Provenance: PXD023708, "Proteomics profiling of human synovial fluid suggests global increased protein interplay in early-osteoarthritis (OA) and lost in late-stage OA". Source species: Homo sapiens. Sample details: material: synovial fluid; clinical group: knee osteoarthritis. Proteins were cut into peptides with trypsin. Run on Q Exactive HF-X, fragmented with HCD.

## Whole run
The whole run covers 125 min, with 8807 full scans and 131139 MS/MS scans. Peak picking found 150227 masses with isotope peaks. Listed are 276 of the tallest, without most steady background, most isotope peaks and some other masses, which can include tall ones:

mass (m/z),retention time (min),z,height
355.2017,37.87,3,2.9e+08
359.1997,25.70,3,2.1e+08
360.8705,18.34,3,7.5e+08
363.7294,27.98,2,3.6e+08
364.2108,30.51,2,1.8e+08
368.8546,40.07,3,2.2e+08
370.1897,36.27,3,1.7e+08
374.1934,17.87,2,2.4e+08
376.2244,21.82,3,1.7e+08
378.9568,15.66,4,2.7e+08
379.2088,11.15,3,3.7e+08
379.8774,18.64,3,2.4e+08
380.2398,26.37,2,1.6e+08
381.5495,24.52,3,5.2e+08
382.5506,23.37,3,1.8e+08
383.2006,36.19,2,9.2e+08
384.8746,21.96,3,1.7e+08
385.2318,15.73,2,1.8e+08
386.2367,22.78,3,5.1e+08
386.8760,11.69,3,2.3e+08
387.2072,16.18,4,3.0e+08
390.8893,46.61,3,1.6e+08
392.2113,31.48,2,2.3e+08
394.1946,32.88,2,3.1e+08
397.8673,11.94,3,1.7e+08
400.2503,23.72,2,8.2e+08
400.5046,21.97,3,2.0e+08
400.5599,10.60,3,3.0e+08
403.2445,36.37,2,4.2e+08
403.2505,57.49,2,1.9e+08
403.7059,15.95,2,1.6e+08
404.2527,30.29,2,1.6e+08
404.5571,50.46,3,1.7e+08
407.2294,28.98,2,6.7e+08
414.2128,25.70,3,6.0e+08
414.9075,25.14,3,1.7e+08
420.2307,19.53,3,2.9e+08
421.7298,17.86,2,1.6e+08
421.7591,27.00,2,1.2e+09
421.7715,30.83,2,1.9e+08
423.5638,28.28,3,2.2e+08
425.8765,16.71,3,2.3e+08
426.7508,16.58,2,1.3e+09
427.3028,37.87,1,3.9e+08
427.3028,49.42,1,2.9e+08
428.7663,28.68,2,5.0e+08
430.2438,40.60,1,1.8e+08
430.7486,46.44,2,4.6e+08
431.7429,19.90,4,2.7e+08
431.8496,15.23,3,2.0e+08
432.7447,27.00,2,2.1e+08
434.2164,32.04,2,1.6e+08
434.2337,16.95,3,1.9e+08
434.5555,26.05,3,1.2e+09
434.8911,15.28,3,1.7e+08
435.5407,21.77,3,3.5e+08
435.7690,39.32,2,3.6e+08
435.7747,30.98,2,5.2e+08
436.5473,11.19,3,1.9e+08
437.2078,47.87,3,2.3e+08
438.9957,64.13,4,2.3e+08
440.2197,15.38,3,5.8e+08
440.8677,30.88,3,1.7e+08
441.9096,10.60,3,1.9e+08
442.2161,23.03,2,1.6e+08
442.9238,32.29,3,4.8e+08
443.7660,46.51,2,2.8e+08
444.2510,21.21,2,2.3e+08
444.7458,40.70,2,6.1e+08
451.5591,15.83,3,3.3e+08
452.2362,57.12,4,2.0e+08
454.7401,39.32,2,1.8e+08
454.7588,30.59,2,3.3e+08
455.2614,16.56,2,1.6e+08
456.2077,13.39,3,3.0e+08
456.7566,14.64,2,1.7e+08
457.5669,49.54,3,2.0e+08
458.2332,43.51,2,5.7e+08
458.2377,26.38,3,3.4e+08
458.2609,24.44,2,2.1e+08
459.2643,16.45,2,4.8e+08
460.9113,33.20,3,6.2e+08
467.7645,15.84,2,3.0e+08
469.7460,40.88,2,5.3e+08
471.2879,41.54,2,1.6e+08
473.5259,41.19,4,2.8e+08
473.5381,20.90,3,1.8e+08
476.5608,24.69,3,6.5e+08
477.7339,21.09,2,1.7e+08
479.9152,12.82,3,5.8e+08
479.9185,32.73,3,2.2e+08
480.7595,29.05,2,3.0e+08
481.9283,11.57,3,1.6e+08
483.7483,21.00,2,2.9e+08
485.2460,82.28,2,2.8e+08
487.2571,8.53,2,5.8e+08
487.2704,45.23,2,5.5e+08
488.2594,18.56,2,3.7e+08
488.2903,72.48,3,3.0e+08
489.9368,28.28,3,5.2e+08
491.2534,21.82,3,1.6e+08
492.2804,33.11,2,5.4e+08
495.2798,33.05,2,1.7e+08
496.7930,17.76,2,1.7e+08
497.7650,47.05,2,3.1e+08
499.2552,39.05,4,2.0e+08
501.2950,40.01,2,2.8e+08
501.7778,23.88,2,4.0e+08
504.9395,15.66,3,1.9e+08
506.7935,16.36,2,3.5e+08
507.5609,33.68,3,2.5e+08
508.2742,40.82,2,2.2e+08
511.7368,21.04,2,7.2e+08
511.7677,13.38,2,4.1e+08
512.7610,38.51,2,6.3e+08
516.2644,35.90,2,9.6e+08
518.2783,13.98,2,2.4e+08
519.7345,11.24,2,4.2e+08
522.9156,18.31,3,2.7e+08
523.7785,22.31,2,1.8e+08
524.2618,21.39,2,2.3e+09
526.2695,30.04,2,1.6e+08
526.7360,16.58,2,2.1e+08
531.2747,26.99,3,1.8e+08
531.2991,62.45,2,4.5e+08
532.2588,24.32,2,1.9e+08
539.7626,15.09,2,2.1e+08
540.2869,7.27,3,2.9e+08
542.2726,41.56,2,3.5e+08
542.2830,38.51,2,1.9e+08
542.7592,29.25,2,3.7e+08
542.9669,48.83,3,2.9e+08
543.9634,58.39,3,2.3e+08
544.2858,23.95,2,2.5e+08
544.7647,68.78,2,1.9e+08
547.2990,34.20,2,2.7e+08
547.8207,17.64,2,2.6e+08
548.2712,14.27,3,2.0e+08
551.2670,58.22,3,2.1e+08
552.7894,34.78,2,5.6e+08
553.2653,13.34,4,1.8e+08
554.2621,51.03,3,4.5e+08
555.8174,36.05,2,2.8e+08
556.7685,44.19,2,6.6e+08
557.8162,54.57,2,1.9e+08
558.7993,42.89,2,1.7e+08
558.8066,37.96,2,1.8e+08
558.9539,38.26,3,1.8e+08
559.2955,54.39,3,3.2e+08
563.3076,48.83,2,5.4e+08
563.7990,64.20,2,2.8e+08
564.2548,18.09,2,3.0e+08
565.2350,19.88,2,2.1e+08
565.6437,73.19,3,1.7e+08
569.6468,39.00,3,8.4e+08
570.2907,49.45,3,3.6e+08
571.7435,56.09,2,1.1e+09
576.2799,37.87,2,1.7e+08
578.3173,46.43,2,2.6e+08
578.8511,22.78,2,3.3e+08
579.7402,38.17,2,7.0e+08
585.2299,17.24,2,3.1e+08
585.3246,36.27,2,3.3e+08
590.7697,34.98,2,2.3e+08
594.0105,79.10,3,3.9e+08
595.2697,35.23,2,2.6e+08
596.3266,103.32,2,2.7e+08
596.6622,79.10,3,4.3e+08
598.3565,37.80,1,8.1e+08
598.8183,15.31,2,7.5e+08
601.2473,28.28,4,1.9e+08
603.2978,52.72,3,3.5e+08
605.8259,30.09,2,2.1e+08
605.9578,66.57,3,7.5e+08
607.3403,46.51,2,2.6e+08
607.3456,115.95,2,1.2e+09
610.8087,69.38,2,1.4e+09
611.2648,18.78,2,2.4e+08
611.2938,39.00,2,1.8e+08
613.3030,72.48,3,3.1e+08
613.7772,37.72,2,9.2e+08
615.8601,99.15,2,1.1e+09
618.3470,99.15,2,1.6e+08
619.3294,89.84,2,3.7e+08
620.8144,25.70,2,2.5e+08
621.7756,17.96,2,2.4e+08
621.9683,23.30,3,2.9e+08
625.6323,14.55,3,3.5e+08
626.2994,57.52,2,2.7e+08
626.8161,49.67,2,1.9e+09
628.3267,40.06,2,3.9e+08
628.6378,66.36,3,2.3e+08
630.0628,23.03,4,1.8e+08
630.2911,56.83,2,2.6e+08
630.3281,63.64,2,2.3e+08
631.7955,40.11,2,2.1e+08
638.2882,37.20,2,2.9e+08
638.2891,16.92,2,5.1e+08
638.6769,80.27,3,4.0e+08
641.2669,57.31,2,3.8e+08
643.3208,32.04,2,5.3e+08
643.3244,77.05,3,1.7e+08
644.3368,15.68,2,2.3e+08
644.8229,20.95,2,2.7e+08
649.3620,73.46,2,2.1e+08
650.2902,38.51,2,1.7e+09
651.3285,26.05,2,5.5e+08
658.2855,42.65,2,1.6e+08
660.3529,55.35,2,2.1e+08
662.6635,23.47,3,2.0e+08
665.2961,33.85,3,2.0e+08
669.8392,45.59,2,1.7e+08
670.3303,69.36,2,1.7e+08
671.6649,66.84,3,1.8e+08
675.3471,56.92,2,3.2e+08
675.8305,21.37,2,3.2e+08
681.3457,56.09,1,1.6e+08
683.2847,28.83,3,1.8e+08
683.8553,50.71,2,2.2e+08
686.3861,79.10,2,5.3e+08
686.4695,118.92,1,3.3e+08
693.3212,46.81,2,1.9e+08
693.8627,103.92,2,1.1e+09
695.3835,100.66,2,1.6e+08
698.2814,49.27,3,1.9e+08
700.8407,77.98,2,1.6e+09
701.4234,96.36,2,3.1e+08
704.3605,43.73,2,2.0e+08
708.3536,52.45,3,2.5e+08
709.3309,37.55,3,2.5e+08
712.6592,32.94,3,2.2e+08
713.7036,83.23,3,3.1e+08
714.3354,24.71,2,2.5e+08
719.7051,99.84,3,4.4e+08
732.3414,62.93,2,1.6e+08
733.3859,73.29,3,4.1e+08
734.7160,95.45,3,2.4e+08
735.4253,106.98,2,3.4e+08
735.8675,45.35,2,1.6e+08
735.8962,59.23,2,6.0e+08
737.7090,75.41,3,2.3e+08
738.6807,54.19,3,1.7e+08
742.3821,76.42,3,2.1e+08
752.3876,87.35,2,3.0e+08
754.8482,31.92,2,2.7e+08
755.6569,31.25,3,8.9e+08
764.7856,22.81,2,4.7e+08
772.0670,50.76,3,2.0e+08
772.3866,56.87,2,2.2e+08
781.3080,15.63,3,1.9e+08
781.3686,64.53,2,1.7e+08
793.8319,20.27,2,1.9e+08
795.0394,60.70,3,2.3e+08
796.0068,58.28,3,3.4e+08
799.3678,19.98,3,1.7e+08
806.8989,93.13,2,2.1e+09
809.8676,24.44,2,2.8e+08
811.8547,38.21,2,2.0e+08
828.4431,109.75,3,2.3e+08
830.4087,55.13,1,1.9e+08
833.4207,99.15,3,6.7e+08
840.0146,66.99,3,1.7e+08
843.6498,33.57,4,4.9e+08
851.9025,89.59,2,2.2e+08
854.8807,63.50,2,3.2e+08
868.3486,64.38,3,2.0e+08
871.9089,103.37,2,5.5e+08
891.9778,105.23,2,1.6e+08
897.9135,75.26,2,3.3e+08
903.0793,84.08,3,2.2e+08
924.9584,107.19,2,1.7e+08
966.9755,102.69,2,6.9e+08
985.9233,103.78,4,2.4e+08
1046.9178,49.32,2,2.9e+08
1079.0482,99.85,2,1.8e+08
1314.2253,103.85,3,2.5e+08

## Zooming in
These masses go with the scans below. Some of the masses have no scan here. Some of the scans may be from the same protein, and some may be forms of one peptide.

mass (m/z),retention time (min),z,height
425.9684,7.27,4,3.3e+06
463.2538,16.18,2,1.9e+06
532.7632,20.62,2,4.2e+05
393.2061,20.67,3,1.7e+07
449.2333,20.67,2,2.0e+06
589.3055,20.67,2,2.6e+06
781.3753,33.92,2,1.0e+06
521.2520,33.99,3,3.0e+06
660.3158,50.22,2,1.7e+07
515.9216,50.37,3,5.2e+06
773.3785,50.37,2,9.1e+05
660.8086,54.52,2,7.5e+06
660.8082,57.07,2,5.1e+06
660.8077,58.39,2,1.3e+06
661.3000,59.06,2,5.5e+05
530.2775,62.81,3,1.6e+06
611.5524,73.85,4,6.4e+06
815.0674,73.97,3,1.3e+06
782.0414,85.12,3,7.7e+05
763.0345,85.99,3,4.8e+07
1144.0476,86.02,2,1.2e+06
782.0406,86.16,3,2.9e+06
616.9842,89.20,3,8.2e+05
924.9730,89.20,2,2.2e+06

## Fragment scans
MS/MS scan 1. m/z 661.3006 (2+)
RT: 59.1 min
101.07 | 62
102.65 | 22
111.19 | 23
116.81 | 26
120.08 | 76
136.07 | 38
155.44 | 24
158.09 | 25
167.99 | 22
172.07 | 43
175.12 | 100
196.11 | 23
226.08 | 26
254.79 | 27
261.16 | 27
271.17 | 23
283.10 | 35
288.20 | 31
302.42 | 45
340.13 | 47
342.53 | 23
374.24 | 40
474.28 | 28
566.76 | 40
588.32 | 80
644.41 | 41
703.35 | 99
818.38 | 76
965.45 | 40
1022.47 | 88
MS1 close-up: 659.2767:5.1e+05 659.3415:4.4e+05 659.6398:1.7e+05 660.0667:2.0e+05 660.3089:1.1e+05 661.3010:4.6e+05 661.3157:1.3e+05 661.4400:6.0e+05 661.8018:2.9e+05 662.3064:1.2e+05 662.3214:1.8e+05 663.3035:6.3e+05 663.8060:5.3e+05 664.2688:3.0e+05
Peptide call: GNQGFN(deam)N(deam)NWLR
Est. probability: 90%
Close rivals: GNQGFN(deam)NN(deam)WLR (prob. 5%)
From: Cartilage acidic protein 1 (CRTAC1, Q9NQ79)
Fragment annotation, taking the likeliest candidate:
175.12	y1 +R
288.20	y2 +L
474.28	y3 +W
588.32	y4 +N
703.35	y5 +N(deam)
818.38	y6 +N(deam)
965.45	y7 +F
1022.47	y8 +G
172.07	b2 +GN
158.09	y1-NH3
271.17	y2-NH3
283.10	b3-NH3
340.13	b4-NH3
101.07	imm. Q
120.08	imm. F

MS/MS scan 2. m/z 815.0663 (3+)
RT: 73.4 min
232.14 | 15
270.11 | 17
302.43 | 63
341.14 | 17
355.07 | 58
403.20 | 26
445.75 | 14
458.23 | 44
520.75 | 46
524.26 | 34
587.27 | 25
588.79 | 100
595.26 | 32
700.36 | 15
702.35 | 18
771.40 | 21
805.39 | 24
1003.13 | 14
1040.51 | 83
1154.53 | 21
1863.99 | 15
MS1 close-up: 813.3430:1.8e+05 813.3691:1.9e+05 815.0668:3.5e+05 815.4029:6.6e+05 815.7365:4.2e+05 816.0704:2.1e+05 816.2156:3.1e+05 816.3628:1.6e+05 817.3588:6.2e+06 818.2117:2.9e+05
Peptide call: REHGDPLIEELNPGDALEPEGR
Est. probability: 99%
From: Cartilage acidic protein 1 (CRTAC1, Q9NQ79)
Fragment annotation:
232.14	y2 +GR
458.23	y4 +PE
587.27	y5 +E
700.36	y6 +L
771.40	y7 +A
1040.51	y10 +PGD
520.75	y10^2
1154.53	y11 +N
595.26	b5
805.39	b7 +PL
403.20	b7^2
524.26	b9^2 +IE
588.79	b10^2 +E
702.35	b12^2 +LN
270.11	int. GDP
341.14	int. PGDA

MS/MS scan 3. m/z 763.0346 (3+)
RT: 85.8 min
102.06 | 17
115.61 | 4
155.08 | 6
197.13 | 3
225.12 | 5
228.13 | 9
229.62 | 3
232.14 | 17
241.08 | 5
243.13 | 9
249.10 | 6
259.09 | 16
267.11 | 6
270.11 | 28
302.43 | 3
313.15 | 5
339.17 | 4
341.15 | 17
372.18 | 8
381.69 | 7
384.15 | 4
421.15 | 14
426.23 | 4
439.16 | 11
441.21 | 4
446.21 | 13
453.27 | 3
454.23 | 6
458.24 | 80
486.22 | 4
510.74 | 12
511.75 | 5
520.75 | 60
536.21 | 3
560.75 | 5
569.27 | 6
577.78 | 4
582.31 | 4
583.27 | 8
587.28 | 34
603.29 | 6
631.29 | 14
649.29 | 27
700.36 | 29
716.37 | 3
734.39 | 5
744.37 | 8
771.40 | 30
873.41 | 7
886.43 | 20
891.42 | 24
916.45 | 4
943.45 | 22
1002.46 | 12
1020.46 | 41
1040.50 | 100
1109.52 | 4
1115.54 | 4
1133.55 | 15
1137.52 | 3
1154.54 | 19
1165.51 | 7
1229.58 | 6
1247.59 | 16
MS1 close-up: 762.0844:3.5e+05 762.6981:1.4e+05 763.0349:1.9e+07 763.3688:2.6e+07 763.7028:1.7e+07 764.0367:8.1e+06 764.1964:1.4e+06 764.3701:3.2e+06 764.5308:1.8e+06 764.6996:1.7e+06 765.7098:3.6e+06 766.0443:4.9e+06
Relative to scan 2, the neutral mass is about 156.10 Da lighter. Shared peaks include scan 2's y2, y4, y5, y6, y7, y10, y10^2 and y11. Moved by the same mass, divided by the ion's charge: that scan's b5 to 439.16 (b4 here), b7 to 649.29 (b6 here), b9^2 to 446.21 (b8^2 here), b10^2 to 510.74 (b9^2 here).
Peptide call: EHGDPLIEELNPGDALEPEGR
Est. probability: 99%
From: Cartilage acidic protein 1 (CRTAC1, Q9NQ79)
Fragment annotation:
232.14	y2 +GR
458.24	y4 +PE
229.62	y4^2
587.28	y5 +E
700.36	y6 +L
771.40	y7 +A
886.43	y8 +D
943.45	y9 +G
1040.50	y10 +P
520.75	y10^2
1154.54	y11 +N
577.78	y11^2
267.11	b2 +EH
439.16	b4 +GD
536.21	b5 +P
649.29	b6 +L
381.69	b7^2 +I
891.42	b8 +E
446.21	b8^2
1020.46	b9 +E
510.74	b9^2
1133.55	b10 +L
1247.59	b11 +N
441.21	y4-NH3
569.27	y5-H2O
511.75	y10-H2O^2
1137.52	y11-NH3
916.45	y17-NH3^2
249.10	b2-H2O
421.15	b4-H2O
631.29	b6-H2O
744.37	b7-H2O
873.41	b8-H2O
1002.46	b9-H2O
1115.54	b10-H2O
1229.58	b11-H2O
102.06	a1
155.08	int. PG
225.12	int. IE-H2O
228.13	int. LN
241.08	int. EE-H2O
243.13	int. IE
259.09	int. EE
270.11	int. GDP
341.15	int. PGDA
372.18	int. IEE
384.15	int. NPGD
453.27	int. PLIE
454.23	int. ELNP
486.22	int. EELN
582.31	int. PLIEE
583.27	int. PGDALE

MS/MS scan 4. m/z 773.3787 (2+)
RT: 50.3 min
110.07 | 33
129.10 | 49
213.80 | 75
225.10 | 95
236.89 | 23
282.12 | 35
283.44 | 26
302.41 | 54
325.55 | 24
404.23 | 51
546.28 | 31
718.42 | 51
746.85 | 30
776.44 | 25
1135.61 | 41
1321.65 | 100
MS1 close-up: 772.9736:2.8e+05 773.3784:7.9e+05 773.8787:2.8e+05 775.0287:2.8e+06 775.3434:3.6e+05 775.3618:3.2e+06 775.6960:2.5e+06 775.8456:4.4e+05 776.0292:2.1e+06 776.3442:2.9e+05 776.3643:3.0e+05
Peptide call: SHGESMAQPLSVFR
Est. probability: 85%
Close rivals: something unlisted (prob. 15%)
From: Cartilage acidic protein 1 (CRTAC1, Q9NQ79)
Fragment annotation:
718.42	y6
1135.61	y10
1321.65	y12 +GE
225.10	b2 +SH
282.12	b3 +G
404.23	y3-NH3
110.07	imm. H

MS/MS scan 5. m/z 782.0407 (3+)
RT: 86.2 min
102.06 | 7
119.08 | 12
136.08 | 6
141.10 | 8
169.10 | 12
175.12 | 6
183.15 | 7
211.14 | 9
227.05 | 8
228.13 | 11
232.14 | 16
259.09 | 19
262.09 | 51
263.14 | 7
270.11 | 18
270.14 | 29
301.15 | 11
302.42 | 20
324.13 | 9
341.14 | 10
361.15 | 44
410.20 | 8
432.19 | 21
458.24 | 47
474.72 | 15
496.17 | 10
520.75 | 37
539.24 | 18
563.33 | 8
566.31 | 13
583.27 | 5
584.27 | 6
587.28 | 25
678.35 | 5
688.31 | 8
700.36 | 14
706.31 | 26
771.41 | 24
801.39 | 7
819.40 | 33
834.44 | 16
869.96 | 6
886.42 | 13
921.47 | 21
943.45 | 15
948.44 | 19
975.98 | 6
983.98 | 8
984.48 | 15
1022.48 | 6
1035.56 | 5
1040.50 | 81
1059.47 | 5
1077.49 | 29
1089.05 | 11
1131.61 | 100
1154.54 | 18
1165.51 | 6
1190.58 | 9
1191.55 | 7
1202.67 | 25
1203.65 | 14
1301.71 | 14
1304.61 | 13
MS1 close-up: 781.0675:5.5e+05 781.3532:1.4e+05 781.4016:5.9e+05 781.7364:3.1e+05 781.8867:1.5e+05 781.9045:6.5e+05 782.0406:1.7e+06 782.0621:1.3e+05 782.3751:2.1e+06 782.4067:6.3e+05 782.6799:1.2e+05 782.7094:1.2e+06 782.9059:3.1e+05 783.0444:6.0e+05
Relative to scan 3, the neutral mass is about 57.02 Da heavier. Recurring here: that scan's y5, y6, y7, y8, y9, y10, y10^2 and y11. Moved by the same mass, divided by the ion's charge: that scan's b2 to 324.13, b4 to 496.17, b6 to 706.31, b7^2 to 410.20, b8 to 948.44.
Peptide call: EH(cam)GDPLIEELNPGDALEPEGR
Est. probability: 60%
Close rivals: E(cam)HGDPLIEELNPGDALEPEGR (prob. 10%); something unlisted (prob. 30%)
From: Cartilage acidic protein 1 (CRTAC1, Q9NQ79), if the peptide is right
Fragment annotation, taking the likeliest candidate:
175.12	y1 +R
232.14	y2 +G
458.24	y4 +PE
587.28	y5 +E
700.36	y6 +L
771.41	y7 +A
886.42	y8 +D
943.45	y9 +G
1040.50	y10 +P
520.75	y10^2
1154.54	y11 +N
324.13	b2 +EH(cam)
496.17	b4 +GD
706.31	b6 +PL
819.40	b7 +I
410.20	b7^2
948.44	b8 +E
474.72	b8^2
1077.49	b9 +E
539.24	b9^2
1304.61	b11 +LN
1022.48	y10-H2O
688.31	b6-H2O
801.39	b7-H2O
1059.47	b9-H2O
102.06	a1
183.15	int. PL-CO
211.14	int. PL
228.13	int. LN
259.09	int. EE
270.11	int. GDP
341.14	int. PGDA
583.27	int. PGDALE

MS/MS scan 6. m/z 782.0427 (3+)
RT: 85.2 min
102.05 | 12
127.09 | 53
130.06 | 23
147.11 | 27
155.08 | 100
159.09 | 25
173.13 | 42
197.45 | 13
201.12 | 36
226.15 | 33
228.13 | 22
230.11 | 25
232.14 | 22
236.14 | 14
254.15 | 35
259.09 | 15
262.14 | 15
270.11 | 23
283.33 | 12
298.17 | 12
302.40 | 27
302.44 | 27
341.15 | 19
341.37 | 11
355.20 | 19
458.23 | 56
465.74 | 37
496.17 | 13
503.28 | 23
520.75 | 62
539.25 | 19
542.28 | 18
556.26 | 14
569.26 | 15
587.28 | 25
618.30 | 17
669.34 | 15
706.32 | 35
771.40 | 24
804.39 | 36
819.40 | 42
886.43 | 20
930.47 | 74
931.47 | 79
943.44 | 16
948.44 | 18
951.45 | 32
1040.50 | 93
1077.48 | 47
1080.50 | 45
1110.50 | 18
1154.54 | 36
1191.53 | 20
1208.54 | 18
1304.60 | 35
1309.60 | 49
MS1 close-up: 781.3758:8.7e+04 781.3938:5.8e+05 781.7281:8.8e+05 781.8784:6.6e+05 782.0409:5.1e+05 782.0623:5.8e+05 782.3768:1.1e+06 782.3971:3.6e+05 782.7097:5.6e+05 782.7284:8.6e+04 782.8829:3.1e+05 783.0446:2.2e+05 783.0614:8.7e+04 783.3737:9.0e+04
Relative to scan 3, this peptide measures about 57.02 Da heavier. Recurring here: scan 3's y4, y5, y7, y8, y9, y10, y10^2 and y11. Shifted by that mass, divided by the ion's charge: that scan's b4 to 496.17, b6 to 706.32, b8 to 948.44, b9 to 1077.48, b9^2 to 539.25.
Peptide call: EH(cam)GDPLIEELNPGDALEPEGR
Est. probability: 55%
Close rivals: E(cam)HGDPLIEELNPGDALEPEGR (prob. 10%); EHGD(cam)PLIEELNPGDALEPEGR (prob. 5%); something unlisted (prob. 30%)
From: Cartilage acidic protein 1 (CRTAC1, Q9NQ79), if the peptide is right
Fragment annotation, taking the likeliest candidate:
232.14	y2 +GR
458.23	y4 +PE
587.28	y5 +E
771.40	y7 +AL
886.43	y8 +D
943.44	y9 +G
1040.50	y10 +P
520.75	y10^2
1154.54	y11 +N
496.17	b4
706.32	b6 +PL
819.40	b7 +I
948.44	b8 +E
1077.48	b9 +E
539.25	b9^2
1304.60	b11 +LN
569.26	y5-H2O
102.05	a1
270.11	int. GDP
341.15	int. PGDA

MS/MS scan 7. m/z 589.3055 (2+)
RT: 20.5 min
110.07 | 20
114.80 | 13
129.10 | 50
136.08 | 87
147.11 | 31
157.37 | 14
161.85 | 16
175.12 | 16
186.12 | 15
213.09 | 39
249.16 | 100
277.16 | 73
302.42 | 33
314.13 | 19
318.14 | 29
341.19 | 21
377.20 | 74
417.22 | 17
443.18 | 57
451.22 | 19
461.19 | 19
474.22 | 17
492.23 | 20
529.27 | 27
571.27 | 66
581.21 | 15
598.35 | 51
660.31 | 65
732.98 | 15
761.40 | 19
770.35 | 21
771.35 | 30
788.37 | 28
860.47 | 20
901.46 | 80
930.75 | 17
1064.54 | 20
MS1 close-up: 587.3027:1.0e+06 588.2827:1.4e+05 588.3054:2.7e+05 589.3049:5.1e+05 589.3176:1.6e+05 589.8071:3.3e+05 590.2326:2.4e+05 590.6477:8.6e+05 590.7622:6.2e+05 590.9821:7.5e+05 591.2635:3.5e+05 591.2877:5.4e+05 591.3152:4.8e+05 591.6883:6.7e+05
Peptide call: LYLQMSTHGK
Est. probability: 99%
From: Cartilage acidic protein 1 (CRTAC1, Q9NQ79)
Fragment annotation:
147.11	y1 +K
341.19	y3 +HG
529.27	y5 +ST
660.31	y6 +M
788.37	y7 +Q
901.46	y8 +L
451.22	y8^2
1064.54	y9 +Y
277.16	b2 +LY
129.10	y1-H2O
186.12	y2-H2O
770.35	y7-H2O
771.35	y7-NH3
249.16	a2
110.07	imm. H
136.08	imm. Y

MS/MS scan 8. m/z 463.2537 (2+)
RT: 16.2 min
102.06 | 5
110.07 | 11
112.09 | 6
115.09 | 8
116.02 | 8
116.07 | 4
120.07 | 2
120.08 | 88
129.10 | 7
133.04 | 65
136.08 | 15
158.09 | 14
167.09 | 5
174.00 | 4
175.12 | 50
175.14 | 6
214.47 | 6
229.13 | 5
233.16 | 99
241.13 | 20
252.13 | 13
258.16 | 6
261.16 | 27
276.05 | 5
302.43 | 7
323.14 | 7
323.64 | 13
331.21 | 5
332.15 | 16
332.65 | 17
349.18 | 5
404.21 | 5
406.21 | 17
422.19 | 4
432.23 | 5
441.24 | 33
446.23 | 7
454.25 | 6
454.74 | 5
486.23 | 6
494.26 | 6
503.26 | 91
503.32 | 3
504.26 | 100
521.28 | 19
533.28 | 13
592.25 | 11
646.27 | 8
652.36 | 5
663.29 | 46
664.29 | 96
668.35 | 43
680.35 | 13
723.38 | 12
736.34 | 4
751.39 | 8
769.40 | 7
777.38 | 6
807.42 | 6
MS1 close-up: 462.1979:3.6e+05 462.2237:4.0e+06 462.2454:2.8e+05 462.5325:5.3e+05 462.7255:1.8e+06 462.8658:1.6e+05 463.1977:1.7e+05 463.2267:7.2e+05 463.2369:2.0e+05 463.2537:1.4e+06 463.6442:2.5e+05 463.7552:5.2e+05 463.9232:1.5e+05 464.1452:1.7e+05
Peptide call: TRFGAFAR
Est. probability: 98%
From: Cartilage acidic protein 1 (CRTAC1, Q9NQ79)
Fragment annotation:
175.12	y1 +R
521.28	y5
668.35	y6 +F
258.16	b2 +TR
533.28	b5 +FGA
680.35	b6 +F
751.39	b7 +A
158.09	y1-NH3
229.13	y2-NH3
504.26	y5-NH3
807.42	y7-NH3
404.21	y7-NH3^2
241.13	b2-NH3
454.25	prec-H2O^2
454.74	prec-NH3^2
112.09	imm. R-NH3
120.08	imm. F

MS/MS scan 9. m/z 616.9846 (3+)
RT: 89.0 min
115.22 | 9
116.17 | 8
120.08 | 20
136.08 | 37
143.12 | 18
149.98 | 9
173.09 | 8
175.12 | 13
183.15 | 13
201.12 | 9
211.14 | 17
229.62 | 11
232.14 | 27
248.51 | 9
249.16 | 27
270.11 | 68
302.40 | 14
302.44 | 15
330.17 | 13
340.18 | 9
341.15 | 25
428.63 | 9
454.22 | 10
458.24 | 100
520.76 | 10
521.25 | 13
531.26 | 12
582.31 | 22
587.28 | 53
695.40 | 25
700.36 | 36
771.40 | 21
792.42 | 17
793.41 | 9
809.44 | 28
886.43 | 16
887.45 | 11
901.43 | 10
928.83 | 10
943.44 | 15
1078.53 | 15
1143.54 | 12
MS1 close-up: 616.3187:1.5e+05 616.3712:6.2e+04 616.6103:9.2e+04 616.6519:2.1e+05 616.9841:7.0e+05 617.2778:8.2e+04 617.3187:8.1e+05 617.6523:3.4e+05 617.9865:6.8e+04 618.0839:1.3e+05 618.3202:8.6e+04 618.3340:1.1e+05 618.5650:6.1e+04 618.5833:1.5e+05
Compared with scan 3, the neutral mass is about 438.15 Da lighter. Recurring here: that scan's y4, y4^2, y5, y6, y7, y8, y9 and y10^2. Moved by the same mass: that scan's b6 to 211.14 (b2 here), b9 to 582.31 (b5 here), b10 to 695.40 (b6 here), b11 to 809.44 (b7 here).
Peptide call: PLIEELNPGDALEPEGR
Est. probability: 99%
From: Cartilage acidic protein 1 (CRTAC1, Q9NQ79)
Fragment annotation:
175.12	y1 +R
232.14	y2 +G
458.24	y4 +PE
229.62	y4^2
587.28	y5 +E
700.36	y6 +L
771.40	y7 +A
886.43	y8 +D
943.44	y9 +G
520.76	y10^2 +P
211.14	b2 +PL
582.31	b5 +IEE
695.40	b6 +L
809.44	b7 +N
1078.53	b10 +PGD
792.42	b7-NH3
183.15	a2
270.11	int. PGD
340.18	int. LEP
341.15	int. PGDA
521.25	y10^2 isotope

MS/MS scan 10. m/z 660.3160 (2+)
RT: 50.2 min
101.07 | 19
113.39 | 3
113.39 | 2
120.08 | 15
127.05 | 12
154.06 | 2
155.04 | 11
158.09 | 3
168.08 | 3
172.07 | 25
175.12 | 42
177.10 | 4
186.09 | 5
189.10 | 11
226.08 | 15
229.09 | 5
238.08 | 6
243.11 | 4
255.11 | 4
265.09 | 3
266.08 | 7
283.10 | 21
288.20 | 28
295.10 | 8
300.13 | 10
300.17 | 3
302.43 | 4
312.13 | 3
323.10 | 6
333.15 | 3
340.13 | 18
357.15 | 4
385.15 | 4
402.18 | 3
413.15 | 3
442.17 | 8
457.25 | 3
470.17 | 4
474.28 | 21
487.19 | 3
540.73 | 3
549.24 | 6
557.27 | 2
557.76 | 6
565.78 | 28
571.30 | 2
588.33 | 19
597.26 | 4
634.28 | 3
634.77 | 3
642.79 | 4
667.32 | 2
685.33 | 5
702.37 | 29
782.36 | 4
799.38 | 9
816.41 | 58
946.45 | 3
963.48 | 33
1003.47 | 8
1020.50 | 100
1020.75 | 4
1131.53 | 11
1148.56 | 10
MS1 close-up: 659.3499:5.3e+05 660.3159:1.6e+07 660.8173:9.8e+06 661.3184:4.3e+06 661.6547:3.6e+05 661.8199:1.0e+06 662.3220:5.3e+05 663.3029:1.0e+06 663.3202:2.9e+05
Relative to scan 1, the neutral mass is about 1.97 Da lighter. The peaks in common include scan 1's b2, y1, y2, y3 and y4. Shifted by that mass: that scan's y6 to 816.41, y7 to 963.48, y8 to 1020.50.
Peptide call: GNQGFNNNWLR
Est. probability: 99%
From: Cartilage acidic protein 1 (CRTAC1, Q9NQ79)
Fragment annotation:
175.12	y1 +R
288.20	y2 +L
474.28	y3 +W
588.33	y4 +N
702.37	y5 +N
816.41	y6 +N
963.48	y7 +F
1020.50	y8 +G
1148.56	y9 +Q
172.07	b2 +GN
300.13	b3 +Q
357.15	b4 +G
158.09	y1-NH3
457.25	y3-NH3
571.30	y4-NH3
799.38	y6-NH3
946.45	y7-NH3
1003.47	y8-NH3
1131.53	y9-NH3
154.06	b2-H2O
155.04	b2-NH3
283.10	b3-NH3
340.13	b4-NH3
487.19	b5-NH3
186.09	int. QG
229.09	int. NN
243.11	int. NQ
333.15	int. QGF
101.07	imm. Q
120.08	imm. F

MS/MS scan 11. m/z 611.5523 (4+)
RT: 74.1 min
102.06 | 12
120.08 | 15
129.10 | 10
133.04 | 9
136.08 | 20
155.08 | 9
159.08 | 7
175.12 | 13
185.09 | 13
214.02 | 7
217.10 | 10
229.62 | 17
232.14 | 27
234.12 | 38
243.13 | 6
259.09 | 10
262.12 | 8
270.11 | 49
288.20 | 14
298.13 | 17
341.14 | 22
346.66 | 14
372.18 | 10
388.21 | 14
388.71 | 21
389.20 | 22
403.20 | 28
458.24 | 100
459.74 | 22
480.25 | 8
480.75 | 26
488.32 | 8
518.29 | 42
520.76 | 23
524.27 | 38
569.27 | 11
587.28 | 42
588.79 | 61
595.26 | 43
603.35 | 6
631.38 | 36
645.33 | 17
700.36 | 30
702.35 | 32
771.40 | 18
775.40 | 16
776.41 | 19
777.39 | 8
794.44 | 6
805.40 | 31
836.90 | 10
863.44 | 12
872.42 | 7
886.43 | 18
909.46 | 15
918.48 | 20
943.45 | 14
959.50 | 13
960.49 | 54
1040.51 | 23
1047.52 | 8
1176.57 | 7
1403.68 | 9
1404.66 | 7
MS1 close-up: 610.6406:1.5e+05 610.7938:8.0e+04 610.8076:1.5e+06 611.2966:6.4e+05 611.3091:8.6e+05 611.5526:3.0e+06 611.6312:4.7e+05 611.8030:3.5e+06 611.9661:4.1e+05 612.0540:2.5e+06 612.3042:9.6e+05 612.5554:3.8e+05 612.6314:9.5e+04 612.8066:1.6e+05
Same neutral mass as scan 2, in a different charge state. The peaks in common include that scan's b12^2, y2, y4, y5, y6, y7, y10 and y10^2.
Peptide call: REHGDPLIEELNPGDALEPEGR
Est. probability: 99%
From: Cartilage acidic protein 1 (CRTAC1, Q9NQ79)
Fragment annotation:
175.12	y1 +R
232.14	y2 +G
458.24	y4 +PE
229.62	y4^2
587.28	y5 +E
700.36	y6 +L
771.40	y7 +A
886.43	y8 +D
943.45	y9 +G
1040.51	y10 +P
520.76	y10^2
595.26	b5
298.13	b5^2
346.66	b6^2 +P
805.40	b7 +L
403.20	b7^2
918.48	b8 +I
459.74	b8^2
1047.52	b9 +E
524.27	b9^2
1176.57	b10 +E
588.79	b10^2
645.33	b11^2 +L
1403.68	b12 +N
702.35	b12^2
836.90	b15^2 +PGD
872.42	b16^2 +A
569.27	y5-H2O
155.08	int. PG
243.13	int. IE
259.09	int. EE
270.11	int. GDP
341.14	int. PGDA
372.18	int. IEE
102.06	imm. E

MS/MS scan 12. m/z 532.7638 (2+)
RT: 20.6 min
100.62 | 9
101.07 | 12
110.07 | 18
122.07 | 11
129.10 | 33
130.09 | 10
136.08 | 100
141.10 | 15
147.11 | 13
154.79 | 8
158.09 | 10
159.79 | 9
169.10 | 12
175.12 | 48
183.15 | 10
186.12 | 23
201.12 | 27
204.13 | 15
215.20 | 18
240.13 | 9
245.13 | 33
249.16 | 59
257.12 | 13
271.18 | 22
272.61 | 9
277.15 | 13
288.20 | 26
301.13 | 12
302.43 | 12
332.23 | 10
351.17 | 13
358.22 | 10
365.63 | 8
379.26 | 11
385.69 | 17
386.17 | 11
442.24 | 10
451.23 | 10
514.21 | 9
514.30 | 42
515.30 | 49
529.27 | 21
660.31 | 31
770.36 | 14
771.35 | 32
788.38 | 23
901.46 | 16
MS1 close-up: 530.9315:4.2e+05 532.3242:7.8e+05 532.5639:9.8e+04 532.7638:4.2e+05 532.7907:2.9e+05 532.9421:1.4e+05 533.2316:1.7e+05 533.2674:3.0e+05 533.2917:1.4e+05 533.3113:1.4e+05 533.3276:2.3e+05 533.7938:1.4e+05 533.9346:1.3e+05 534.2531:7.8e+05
Compared with scan 7, the neutral mass is about 113.08 Da lighter. Recurring here: that scan's y1, y5, y6, y7, y8 and y8^2.
Peptide call: YLQMSTHGK
Est. probability: 99%
From: Cartilage acidic protein 1 (CRTAC1, Q9NQ79)
Fragment annotation:
147.11	y1 +K
204.13	y2 +G
442.24	y4 +TH
529.27	y5 +S
660.31	y6 +M
788.38	y7 +Q
901.46	y8 +L
451.23	y8^2
277.15	b2 +YL
129.10	y1-H2O
130.09	y1-NH3
186.12	y2-H2O
770.36	y7-H2O
771.35	y7-NH3
385.69	y7-H2O^2
386.17	y7-NH3^2
249.16	a2
101.07	imm. Q
110.07	imm. H
136.08	imm. Y

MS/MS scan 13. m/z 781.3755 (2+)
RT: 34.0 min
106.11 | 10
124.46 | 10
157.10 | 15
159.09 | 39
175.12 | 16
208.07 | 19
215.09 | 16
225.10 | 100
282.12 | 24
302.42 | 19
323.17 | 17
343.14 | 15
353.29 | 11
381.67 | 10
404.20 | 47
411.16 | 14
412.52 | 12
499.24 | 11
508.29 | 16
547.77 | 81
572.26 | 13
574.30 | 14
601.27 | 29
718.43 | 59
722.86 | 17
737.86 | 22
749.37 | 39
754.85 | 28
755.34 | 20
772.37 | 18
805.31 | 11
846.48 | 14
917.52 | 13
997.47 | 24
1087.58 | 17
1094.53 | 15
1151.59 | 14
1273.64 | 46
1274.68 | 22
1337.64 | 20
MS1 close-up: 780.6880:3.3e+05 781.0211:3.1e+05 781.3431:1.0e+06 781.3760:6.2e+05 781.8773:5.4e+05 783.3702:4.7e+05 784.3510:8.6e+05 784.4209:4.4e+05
Compared with scan 4, the neutral mass is about 15.99 Da heavier. The peaks in common include scan 4's b2, b3 and y6. Shifted by that mass: scan 4's y10 to 1151.59, y12 to 1337.64.
Peptide call: SHGESM(ox)AQPLSVFR
Est. probability: 99%
From: Cartilage acidic protein 1 (CRTAC1, Q9NQ79)
Fragment annotation:
175.12	y1 +R
508.29	y4 +SVF
718.43	y6 +PL
846.48	y7 +Q
917.52	y8 +A
1151.59	y10 +SM(ox)
1337.64	y12 +GE
737.86	y13^2 +H
225.10	b2 +SH
282.12	b3 +G
411.16	b4 +E
1087.58	y10-CH4SO
749.37	prec-CH4SO^2
772.37	prec-H2O^2

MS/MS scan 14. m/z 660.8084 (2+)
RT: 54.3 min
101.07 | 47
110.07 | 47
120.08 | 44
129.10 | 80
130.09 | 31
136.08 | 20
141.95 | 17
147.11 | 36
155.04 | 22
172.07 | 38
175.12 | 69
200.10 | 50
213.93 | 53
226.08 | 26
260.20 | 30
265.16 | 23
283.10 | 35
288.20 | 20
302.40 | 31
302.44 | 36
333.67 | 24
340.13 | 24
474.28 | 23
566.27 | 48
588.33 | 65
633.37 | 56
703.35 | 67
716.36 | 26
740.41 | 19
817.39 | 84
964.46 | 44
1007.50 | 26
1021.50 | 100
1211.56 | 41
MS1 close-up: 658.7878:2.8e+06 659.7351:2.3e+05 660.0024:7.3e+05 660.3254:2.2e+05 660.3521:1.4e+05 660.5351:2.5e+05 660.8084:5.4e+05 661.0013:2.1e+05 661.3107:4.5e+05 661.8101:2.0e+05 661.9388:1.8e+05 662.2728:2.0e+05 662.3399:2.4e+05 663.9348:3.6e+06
Relative to scan 1, this peptide measures about 0.98 Da lighter. Shared peaks include scan 1's b2, y1, y2, y3, y4 and y5. Moved by the same mass: scan 1's y6 to 817.39, y7 to 964.46, y8 to 1021.50.
Peptide call: GNQGFNN(deam)NWLR
Est. probability: 95%
From: Cartilage acidic protein 1 (CRTAC1, Q9NQ79)
Fragment annotation:
175.12	y1 +R
288.20	y2 +L
474.28	y3 +W
588.33	y4 +N
703.35	y5 +N(deam)
817.39	y6 +N
964.46	y7 +F
1021.50	y8 +G
172.07	b2 +GN
155.04	b2-NH3
283.10	b3-NH3
340.13	b4-NH3
101.07	imm. Q
120.08	imm. F

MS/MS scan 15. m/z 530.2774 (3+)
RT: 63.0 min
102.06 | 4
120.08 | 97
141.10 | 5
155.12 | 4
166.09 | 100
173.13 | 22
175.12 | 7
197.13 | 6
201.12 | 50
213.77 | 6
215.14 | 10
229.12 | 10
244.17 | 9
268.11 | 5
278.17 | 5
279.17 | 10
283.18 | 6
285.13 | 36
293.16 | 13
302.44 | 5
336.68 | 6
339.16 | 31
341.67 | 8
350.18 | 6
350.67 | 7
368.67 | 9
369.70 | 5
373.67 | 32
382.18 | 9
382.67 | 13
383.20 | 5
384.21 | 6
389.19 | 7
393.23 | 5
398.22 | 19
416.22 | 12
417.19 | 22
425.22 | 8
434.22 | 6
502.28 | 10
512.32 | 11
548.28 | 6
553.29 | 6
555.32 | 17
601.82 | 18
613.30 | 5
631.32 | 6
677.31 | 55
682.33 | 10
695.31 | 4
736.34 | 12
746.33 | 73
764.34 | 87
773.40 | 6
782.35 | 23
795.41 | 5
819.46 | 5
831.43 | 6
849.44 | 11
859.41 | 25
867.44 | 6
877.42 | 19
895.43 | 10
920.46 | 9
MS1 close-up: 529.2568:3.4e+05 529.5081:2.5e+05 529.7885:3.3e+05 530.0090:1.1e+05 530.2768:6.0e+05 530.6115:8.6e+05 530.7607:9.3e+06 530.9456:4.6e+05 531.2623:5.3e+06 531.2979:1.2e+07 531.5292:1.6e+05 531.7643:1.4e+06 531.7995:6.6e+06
Peptide call: DIASPK(cam)FSMPSPVR
Est. probability: 75%
Close rivals: something unlisted (prob. 25%)
From: Cartilage acidic protein 1 (CRTAC1, Q9NQ79), if the peptide is right
Fragment annotation:
175.12	y1 +R
555.32	y5
278.17	y5^2
773.40	y7 +SM
920.46	y8 +F
553.29	y9^2 +K(cam)
601.82	y10^2 +P
229.12	b2 +DI
201.12	a2
120.08	imm. F

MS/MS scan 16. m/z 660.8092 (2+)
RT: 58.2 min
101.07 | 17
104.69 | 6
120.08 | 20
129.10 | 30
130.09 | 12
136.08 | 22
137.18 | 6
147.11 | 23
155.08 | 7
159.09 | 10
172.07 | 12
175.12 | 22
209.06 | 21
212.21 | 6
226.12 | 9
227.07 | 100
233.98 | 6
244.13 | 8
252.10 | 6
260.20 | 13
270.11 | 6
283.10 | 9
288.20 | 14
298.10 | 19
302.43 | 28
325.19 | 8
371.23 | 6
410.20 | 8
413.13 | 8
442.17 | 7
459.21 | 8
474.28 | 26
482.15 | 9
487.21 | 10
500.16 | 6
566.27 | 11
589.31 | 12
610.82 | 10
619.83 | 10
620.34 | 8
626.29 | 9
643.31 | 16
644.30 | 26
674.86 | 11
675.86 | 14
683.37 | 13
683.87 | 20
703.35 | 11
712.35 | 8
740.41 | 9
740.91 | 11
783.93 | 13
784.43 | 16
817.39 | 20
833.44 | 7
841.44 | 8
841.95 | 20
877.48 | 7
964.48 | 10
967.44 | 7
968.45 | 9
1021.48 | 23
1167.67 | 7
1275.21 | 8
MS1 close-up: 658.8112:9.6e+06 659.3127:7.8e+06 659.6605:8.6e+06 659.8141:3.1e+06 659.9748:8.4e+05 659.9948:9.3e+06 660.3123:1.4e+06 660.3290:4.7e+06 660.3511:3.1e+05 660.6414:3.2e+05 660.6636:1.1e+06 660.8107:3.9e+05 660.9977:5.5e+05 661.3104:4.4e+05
Same precursor as scan 14, but 4 min later. A modification may sit on another residue here, which would move the fragments between the two sites. Recurring here: scan 14's b2, y1, y2, y3, y5, y6, y7 and y8.
Peptide call: GNQGFNNN(deam)WLR
Est. probability: 95%
From: Cartilage acidic protein 1 (CRTAC1, Q9NQ79)
Fragment annotation:
175.12	y1 +R
288.20	y2 +L
474.28	y3 +W
589.31	y4 +N(deam)
703.35	y5 +N
817.39	y6 +N
964.48	y7 +F
1021.48	y8 +G
172.07	b2 +GN
283.10	b3-NH3
101.07	imm. Q
120.08	imm. F
159.09	imm. W

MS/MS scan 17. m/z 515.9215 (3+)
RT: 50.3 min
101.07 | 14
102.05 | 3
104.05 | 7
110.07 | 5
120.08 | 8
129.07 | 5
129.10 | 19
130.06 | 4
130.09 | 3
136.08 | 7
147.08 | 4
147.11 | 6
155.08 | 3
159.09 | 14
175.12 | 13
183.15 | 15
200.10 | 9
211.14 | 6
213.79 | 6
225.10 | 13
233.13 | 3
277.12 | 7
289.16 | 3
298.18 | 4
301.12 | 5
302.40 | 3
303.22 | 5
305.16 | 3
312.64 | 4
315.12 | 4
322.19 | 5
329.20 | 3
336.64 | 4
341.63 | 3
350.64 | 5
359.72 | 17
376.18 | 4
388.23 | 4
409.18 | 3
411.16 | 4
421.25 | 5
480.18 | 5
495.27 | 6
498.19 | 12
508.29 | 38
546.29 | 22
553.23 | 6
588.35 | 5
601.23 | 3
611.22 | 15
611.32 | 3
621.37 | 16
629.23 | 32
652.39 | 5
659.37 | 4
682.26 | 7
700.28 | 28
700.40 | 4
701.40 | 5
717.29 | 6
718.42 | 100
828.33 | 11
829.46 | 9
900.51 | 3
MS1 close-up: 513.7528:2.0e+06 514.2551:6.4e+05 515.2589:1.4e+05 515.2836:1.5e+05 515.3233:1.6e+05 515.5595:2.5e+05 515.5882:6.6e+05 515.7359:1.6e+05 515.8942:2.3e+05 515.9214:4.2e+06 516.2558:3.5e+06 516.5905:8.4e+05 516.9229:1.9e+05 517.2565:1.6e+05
Against scan 13, the neutral mass is about 15.99 Da lighter. Recurring here: scan 13's b2, b4, y1, y4 and y6.
Peptide call: SHGESMAQPLSVFR
Est. probability: 99%
From: Cartilage acidic protein 1 (CRTAC1, Q9NQ79)
Fragment annotation:
175.12	y1 +R
322.19	y2 +F
421.25	y3 +V
508.29	y4 +S
621.37	y5 +L
718.42	y6 +P
359.72	y6^2
225.10	b2 +SH
411.16	b4 +GE
498.19	b5 +S
629.23	b6 +M
315.12	b6^2
700.28	b7 +A
350.64	b7^2
828.33	b8 +Q
305.16	y2-NH3
700.40	y6-H2O
701.40	y6-NH3
829.46	y7-NH3
900.51	y8-NH3
480.18	b5-H2O
611.22	b6-H2O
682.26	b7-H2O
341.63	b7-H2O^2
183.15	int. PL-CO
200.10	int. AQ
211.14	int. PL
298.18	int. PLS
101.07	imm. Q
102.05	imm. E
104.05	imm. M
110.07	imm. H
120.08	imm. F

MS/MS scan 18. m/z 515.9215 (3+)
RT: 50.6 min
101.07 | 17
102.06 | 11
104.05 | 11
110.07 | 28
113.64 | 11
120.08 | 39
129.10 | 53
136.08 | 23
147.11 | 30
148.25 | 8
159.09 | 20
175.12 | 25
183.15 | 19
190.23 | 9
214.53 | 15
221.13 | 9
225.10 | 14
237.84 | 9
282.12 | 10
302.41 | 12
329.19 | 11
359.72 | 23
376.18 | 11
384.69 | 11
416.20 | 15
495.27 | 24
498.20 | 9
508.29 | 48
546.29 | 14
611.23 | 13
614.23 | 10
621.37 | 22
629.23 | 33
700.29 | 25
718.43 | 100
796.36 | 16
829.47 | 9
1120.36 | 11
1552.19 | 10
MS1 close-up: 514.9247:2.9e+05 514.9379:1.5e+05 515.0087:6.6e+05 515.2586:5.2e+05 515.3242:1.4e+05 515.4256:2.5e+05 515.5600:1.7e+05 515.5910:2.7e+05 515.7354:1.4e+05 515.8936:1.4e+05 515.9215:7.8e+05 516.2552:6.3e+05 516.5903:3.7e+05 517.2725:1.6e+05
The same precursor as scan 17 and at about the same time. Shared peaks include scan 17's b5, b6, b7, y1, y4, y5, y6 and y6^2.
Peptide call: SHGESMAQPLSVFR
Est. probability: 99%
From: Cartilage acidic protein 1 (CRTAC1, Q9NQ79)
Fragment annotation:
175.12	y1 +R
508.29	y4 +SVF
621.37	y5 +L
718.43	y6 +P
359.72	y6^2
225.10	b2 +SH
282.12	b3 +G
498.20	b5 +ES
629.23	b6 +M
700.29	b7 +A
829.47	y7-NH3
611.23	b6-H2O
101.07	imm. Q
102.06	imm. E
104.05	imm. M
110.07	imm. H
120.08	imm. F

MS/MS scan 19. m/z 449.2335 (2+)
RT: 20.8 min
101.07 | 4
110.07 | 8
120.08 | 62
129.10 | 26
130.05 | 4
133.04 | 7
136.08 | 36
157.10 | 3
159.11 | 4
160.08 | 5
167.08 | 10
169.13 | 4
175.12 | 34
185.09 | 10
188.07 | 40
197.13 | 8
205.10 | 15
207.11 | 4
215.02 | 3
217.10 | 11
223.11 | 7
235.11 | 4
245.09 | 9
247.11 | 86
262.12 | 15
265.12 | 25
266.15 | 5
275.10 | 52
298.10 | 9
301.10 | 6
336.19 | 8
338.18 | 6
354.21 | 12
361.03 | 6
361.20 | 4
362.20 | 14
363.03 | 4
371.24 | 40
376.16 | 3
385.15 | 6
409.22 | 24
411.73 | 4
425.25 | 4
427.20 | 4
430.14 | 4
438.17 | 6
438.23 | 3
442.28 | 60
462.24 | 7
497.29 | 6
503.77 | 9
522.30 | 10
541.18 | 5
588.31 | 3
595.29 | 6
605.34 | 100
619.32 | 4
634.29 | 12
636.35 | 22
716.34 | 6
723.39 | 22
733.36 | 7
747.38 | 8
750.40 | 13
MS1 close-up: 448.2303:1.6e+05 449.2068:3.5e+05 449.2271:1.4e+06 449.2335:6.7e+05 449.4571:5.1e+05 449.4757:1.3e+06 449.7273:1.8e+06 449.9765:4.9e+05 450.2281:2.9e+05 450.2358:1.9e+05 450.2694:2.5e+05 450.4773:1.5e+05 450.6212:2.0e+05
Peptide call: FNNIAYR
Est. probability: 99%
From: Cartilage acidic protein 1 (CRTAC1, Q9NQ79)
Fragment annotation:
175.12	y1 +R
338.18	y2 +Y
409.22	y3 +A
522.30	y4 +I
636.35	y5 +N
750.40	y6 +N
262.12	b2 +FN
376.16	b3 +N
619.32	y5-NH3
733.36	y6-NH3
245.09	b2-NH3
120.08	imm. F
136.08	imm. Y

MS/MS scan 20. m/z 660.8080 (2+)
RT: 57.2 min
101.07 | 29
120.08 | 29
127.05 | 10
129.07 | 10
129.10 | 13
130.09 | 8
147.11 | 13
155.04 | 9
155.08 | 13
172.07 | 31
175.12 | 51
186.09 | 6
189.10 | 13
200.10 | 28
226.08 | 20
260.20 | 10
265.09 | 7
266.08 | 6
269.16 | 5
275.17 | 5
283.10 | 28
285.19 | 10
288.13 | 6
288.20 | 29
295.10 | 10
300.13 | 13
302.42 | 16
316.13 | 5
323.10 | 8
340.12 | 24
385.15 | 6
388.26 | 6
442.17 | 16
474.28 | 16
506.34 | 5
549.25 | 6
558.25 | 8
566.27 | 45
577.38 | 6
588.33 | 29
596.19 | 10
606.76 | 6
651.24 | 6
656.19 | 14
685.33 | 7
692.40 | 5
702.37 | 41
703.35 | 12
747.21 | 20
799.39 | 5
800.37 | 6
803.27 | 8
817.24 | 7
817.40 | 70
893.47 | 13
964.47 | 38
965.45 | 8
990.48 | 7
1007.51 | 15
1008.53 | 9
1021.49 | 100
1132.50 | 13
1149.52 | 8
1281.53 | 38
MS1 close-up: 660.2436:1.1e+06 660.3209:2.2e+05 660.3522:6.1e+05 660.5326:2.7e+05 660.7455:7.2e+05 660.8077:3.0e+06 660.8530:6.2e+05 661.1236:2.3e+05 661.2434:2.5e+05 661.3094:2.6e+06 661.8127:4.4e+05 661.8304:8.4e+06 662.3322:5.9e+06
Same precursor as scan 14, but 3 min later. A modification may sit on another residue here, which would move the fragments between the two sites. Recurring here: that scan's b2, y1, y2, y3, y4, y6, y7 and y8.
Peptide call: GNQGFN(deam)NNWLR
Est. probability: 80%
Close rivals: GNQGFNN(deam)NWLR (prob. 15%)
From: Cartilage acidic protein 1 (CRTAC1, Q9NQ79)
Fragment annotation, taking the likeliest candidate:
175.12	y1 +R
288.20	y2 +L
474.28	y3 +W
588.33	y4 +N
702.37	y5 +N
817.40	y6 +N(deam)
964.47	y7 +F
1021.49	y8 +G
172.07	b2 +GN
300.13	b3 +Q
685.33	y5-NH3
800.37	y6-NH3
155.04	b2-NH3
283.10	b3-NH3
340.12	b4-NH3
186.09	int. QG
101.07	imm. Q
120.08	imm. F

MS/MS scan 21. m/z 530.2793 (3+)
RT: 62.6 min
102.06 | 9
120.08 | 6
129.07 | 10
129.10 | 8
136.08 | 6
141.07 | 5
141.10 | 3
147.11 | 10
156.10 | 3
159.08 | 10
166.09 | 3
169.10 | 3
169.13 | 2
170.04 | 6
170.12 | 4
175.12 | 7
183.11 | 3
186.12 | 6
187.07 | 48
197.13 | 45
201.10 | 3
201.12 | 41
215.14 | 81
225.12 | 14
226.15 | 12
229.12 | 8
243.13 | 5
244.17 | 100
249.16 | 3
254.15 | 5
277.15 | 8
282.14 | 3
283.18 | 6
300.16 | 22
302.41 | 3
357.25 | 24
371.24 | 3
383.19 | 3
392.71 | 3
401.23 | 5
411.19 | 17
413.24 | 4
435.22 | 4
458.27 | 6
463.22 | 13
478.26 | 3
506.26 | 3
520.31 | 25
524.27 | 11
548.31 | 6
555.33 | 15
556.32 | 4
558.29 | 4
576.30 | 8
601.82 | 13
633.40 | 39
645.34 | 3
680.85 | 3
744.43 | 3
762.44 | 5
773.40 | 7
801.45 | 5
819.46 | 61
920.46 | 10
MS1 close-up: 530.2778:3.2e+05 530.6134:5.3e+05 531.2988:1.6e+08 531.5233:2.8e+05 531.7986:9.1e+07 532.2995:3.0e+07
Peptide call: DIASPK(cam)FSMPSPVR
Est. probability: 75%
Close rivals: something unlisted (prob. 25%)
From: Cartilage acidic protein 1 (CRTAC1, Q9NQ79), if the peptide is right
Fragment annotation:
175.12	y1 +R
371.24	y3 +PV
186.12	y3^2
458.27	y4 +S
555.33	y5 +P
773.40	y7 +SM
920.46	y8 +F
601.82	y10^2 +PK(cam)
645.34	y11^2 +S
680.85	y12^2 +A
229.12	b2 +DI
300.16	b3 +A
282.14	b3-H2O
201.12	a2
524.27	prec-H2O^3
120.08	imm. F

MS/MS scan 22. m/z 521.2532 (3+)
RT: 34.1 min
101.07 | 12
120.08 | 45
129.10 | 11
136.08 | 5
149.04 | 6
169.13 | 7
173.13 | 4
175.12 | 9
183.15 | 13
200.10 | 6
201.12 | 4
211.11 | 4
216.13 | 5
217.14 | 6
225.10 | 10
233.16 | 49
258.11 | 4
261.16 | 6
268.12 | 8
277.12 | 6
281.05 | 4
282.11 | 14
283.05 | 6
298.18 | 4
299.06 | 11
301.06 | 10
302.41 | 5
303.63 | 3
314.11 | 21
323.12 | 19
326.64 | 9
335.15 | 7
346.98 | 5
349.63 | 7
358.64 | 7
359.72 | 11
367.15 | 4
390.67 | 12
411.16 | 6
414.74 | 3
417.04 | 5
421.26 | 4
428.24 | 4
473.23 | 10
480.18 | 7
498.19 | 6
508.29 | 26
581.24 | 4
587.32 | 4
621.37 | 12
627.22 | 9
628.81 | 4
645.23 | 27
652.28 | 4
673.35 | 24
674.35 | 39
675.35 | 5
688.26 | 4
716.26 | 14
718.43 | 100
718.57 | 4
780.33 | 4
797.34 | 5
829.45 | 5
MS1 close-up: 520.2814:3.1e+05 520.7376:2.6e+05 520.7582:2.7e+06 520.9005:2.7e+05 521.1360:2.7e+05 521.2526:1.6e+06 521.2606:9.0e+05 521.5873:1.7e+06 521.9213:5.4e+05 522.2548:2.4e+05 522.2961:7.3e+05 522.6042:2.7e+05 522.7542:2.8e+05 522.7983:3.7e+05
Same neutral mass as scan 13, in a different charge state and at about the same time. Recurring here: that scan's b2, b4, y1, y4 and y6.
Peptide call: SHGESM(ox)AQPLSVFR
Est. probability: 99%
From: Cartilage acidic protein 1 (CRTAC1, Q9NQ79)
Fragment annotation:
175.12	y1 +R
421.26	y3 +VF
508.29	y4 +S
621.37	y5 +L
718.43	y6 +P
359.72	y6^2
225.10	b2 +SH
411.16	b4 +GE
498.19	b5 +S
645.23	b6 +M(ox)
323.12	b6^2
716.26	b7 +A
358.64	b7^2
829.45	y7-NH3
414.74	y7-H2O^2
480.18	b5-H2O
627.22	b6-H2O
314.11	b6-H2O^2
349.63	b7-H2O^2
173.13	int. LS-CO
200.10	int. AQ
201.12	int. LS
298.18	int. PLS
101.07	imm. Q
120.08	imm. F

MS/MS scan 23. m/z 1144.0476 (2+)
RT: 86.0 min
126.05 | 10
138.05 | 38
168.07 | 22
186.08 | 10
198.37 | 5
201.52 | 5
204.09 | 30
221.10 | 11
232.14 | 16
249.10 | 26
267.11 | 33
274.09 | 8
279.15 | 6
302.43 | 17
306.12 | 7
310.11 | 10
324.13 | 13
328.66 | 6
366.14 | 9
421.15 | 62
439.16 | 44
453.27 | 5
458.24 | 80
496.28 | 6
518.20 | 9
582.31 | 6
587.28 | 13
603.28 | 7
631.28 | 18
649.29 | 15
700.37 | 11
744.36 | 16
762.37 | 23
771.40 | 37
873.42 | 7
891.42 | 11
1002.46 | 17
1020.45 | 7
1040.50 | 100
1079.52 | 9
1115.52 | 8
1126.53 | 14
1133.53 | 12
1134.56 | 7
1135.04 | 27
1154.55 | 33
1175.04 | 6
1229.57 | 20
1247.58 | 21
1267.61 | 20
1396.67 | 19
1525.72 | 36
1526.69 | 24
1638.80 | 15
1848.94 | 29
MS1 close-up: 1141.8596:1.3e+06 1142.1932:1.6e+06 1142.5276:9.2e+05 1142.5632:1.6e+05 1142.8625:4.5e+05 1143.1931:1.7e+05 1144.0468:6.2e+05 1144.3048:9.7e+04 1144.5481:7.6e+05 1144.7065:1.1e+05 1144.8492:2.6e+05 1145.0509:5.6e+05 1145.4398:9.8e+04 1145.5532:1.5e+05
The same neutral mass as scan 3, in a different charge state and at about the same time. Shared peaks include that scan's b11, y2, y4, y5, y6, y7, y10 and y11.
Peptide call: EHGDPLIEELNPGDALEPEGR
Est. probability: 99%
From: Cartilage acidic protein 1 (CRTAC1, Q9NQ79)
Fragment annotation:
232.14	y2 +GR
458.24	y4 +PE
587.28	y5 +E
700.37	y6 +L
771.40	y7 +A
1040.50	y10 +PGD
1154.55	y11 +N
1267.61	y12 +L
1396.67	y13 +E
1525.72	y14 +E
1638.80	y15 +I
1848.94	y17 +PL
1079.52	y20^2 +HGD
267.11	b2 +EH
324.13	b3 +G
439.16	b4 +D
649.29	b6 +PL
762.37	b7 +I
891.42	b8 +E
1020.45	b9 +E
1133.53	b10 +L
1247.58	b11 +N
249.10	b2-H2O
306.12	b3-H2O
421.15	b4-H2O
518.20	b5-H2O
631.28	b6-H2O
744.36	b7-H2O
873.42	b8-H2O
1002.46	b9-H2O
1115.52	b10-H2O
1229.57	b11-H2O
1135.04	prec-H2O^2
310.11	int. HGD
453.27	int. PLIE
582.31	int. PLIEE

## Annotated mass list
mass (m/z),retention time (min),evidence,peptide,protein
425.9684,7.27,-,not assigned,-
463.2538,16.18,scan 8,TRFGAFAR,CRTAC1
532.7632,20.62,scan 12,YLQMSTHGK,CRTAC1
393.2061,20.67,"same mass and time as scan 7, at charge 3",LYLQMSTHGK,CRTAC1
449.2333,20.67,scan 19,FNNIAYR,CRTAC1
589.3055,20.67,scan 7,LYLQMSTHGK,CRTAC1
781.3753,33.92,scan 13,SHGESM(ox)AQPLSVFR,CRTAC1
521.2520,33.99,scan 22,SHGESM(ox)AQPLSVFR,CRTAC1
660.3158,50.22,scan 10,GNQGFNNNWLR,CRTAC1
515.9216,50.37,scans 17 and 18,SHGESMAQPLSVFR,CRTAC1
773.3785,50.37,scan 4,SHGESMAQPLSVFR,CRTAC1
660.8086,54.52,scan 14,GNQGFNN(deam)NWLR,CRTAC1
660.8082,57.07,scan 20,GNQGFN(deam)NNWLR (site uncertain),CRTAC1
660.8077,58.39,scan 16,GNQGFNNN(deam)WLR,CRTAC1
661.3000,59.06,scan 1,GNQGFN(deam)N(deam)NWLR (site uncertain),CRTAC1
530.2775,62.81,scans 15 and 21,DIASPK(cam)FSMPSPVR (uncertain),"CRTAC1, if the peptide is right"
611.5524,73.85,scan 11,REHGDPLIEELNPGDALEPEGR,CRTAC1
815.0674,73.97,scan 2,REHGDPLIEELNPGDALEPEGR,CRTAC1
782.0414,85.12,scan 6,EH(cam)GDPLIEELNPGDALEPEGR (uncertain),"CRTAC1, if the peptide is right"
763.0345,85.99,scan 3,EHGDPLIEELNPGDALEPEGR,CRTAC1
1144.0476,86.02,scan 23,EHGDPLIEELNPGDALEPEGR,CRTAC1
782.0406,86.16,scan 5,EH(cam)GDPLIEELNPGDALEPEGR (uncertain),"CRTAC1, if the peptide is right"
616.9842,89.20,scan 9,PLIEELNPGDALEPEGR,CRTAC1
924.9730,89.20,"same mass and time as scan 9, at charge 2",PLIEELNPGDALEPEGR,CRTAC1

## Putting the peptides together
- Scans 1, 2, 3, 4, 7, 8, 9, 10, 11, 12, 13, 14, 16, 17, 18, 19, 20, 22 and 23: 9 peptides of Cartilage acidic protein 1 (CRTAC1, Q9NQ79). These scans cover residues 319-328, 363-369, 382-403, 423-447 and 452-459 of its 661 residues. Scans 5, 6, 15 and 21 may belong here too.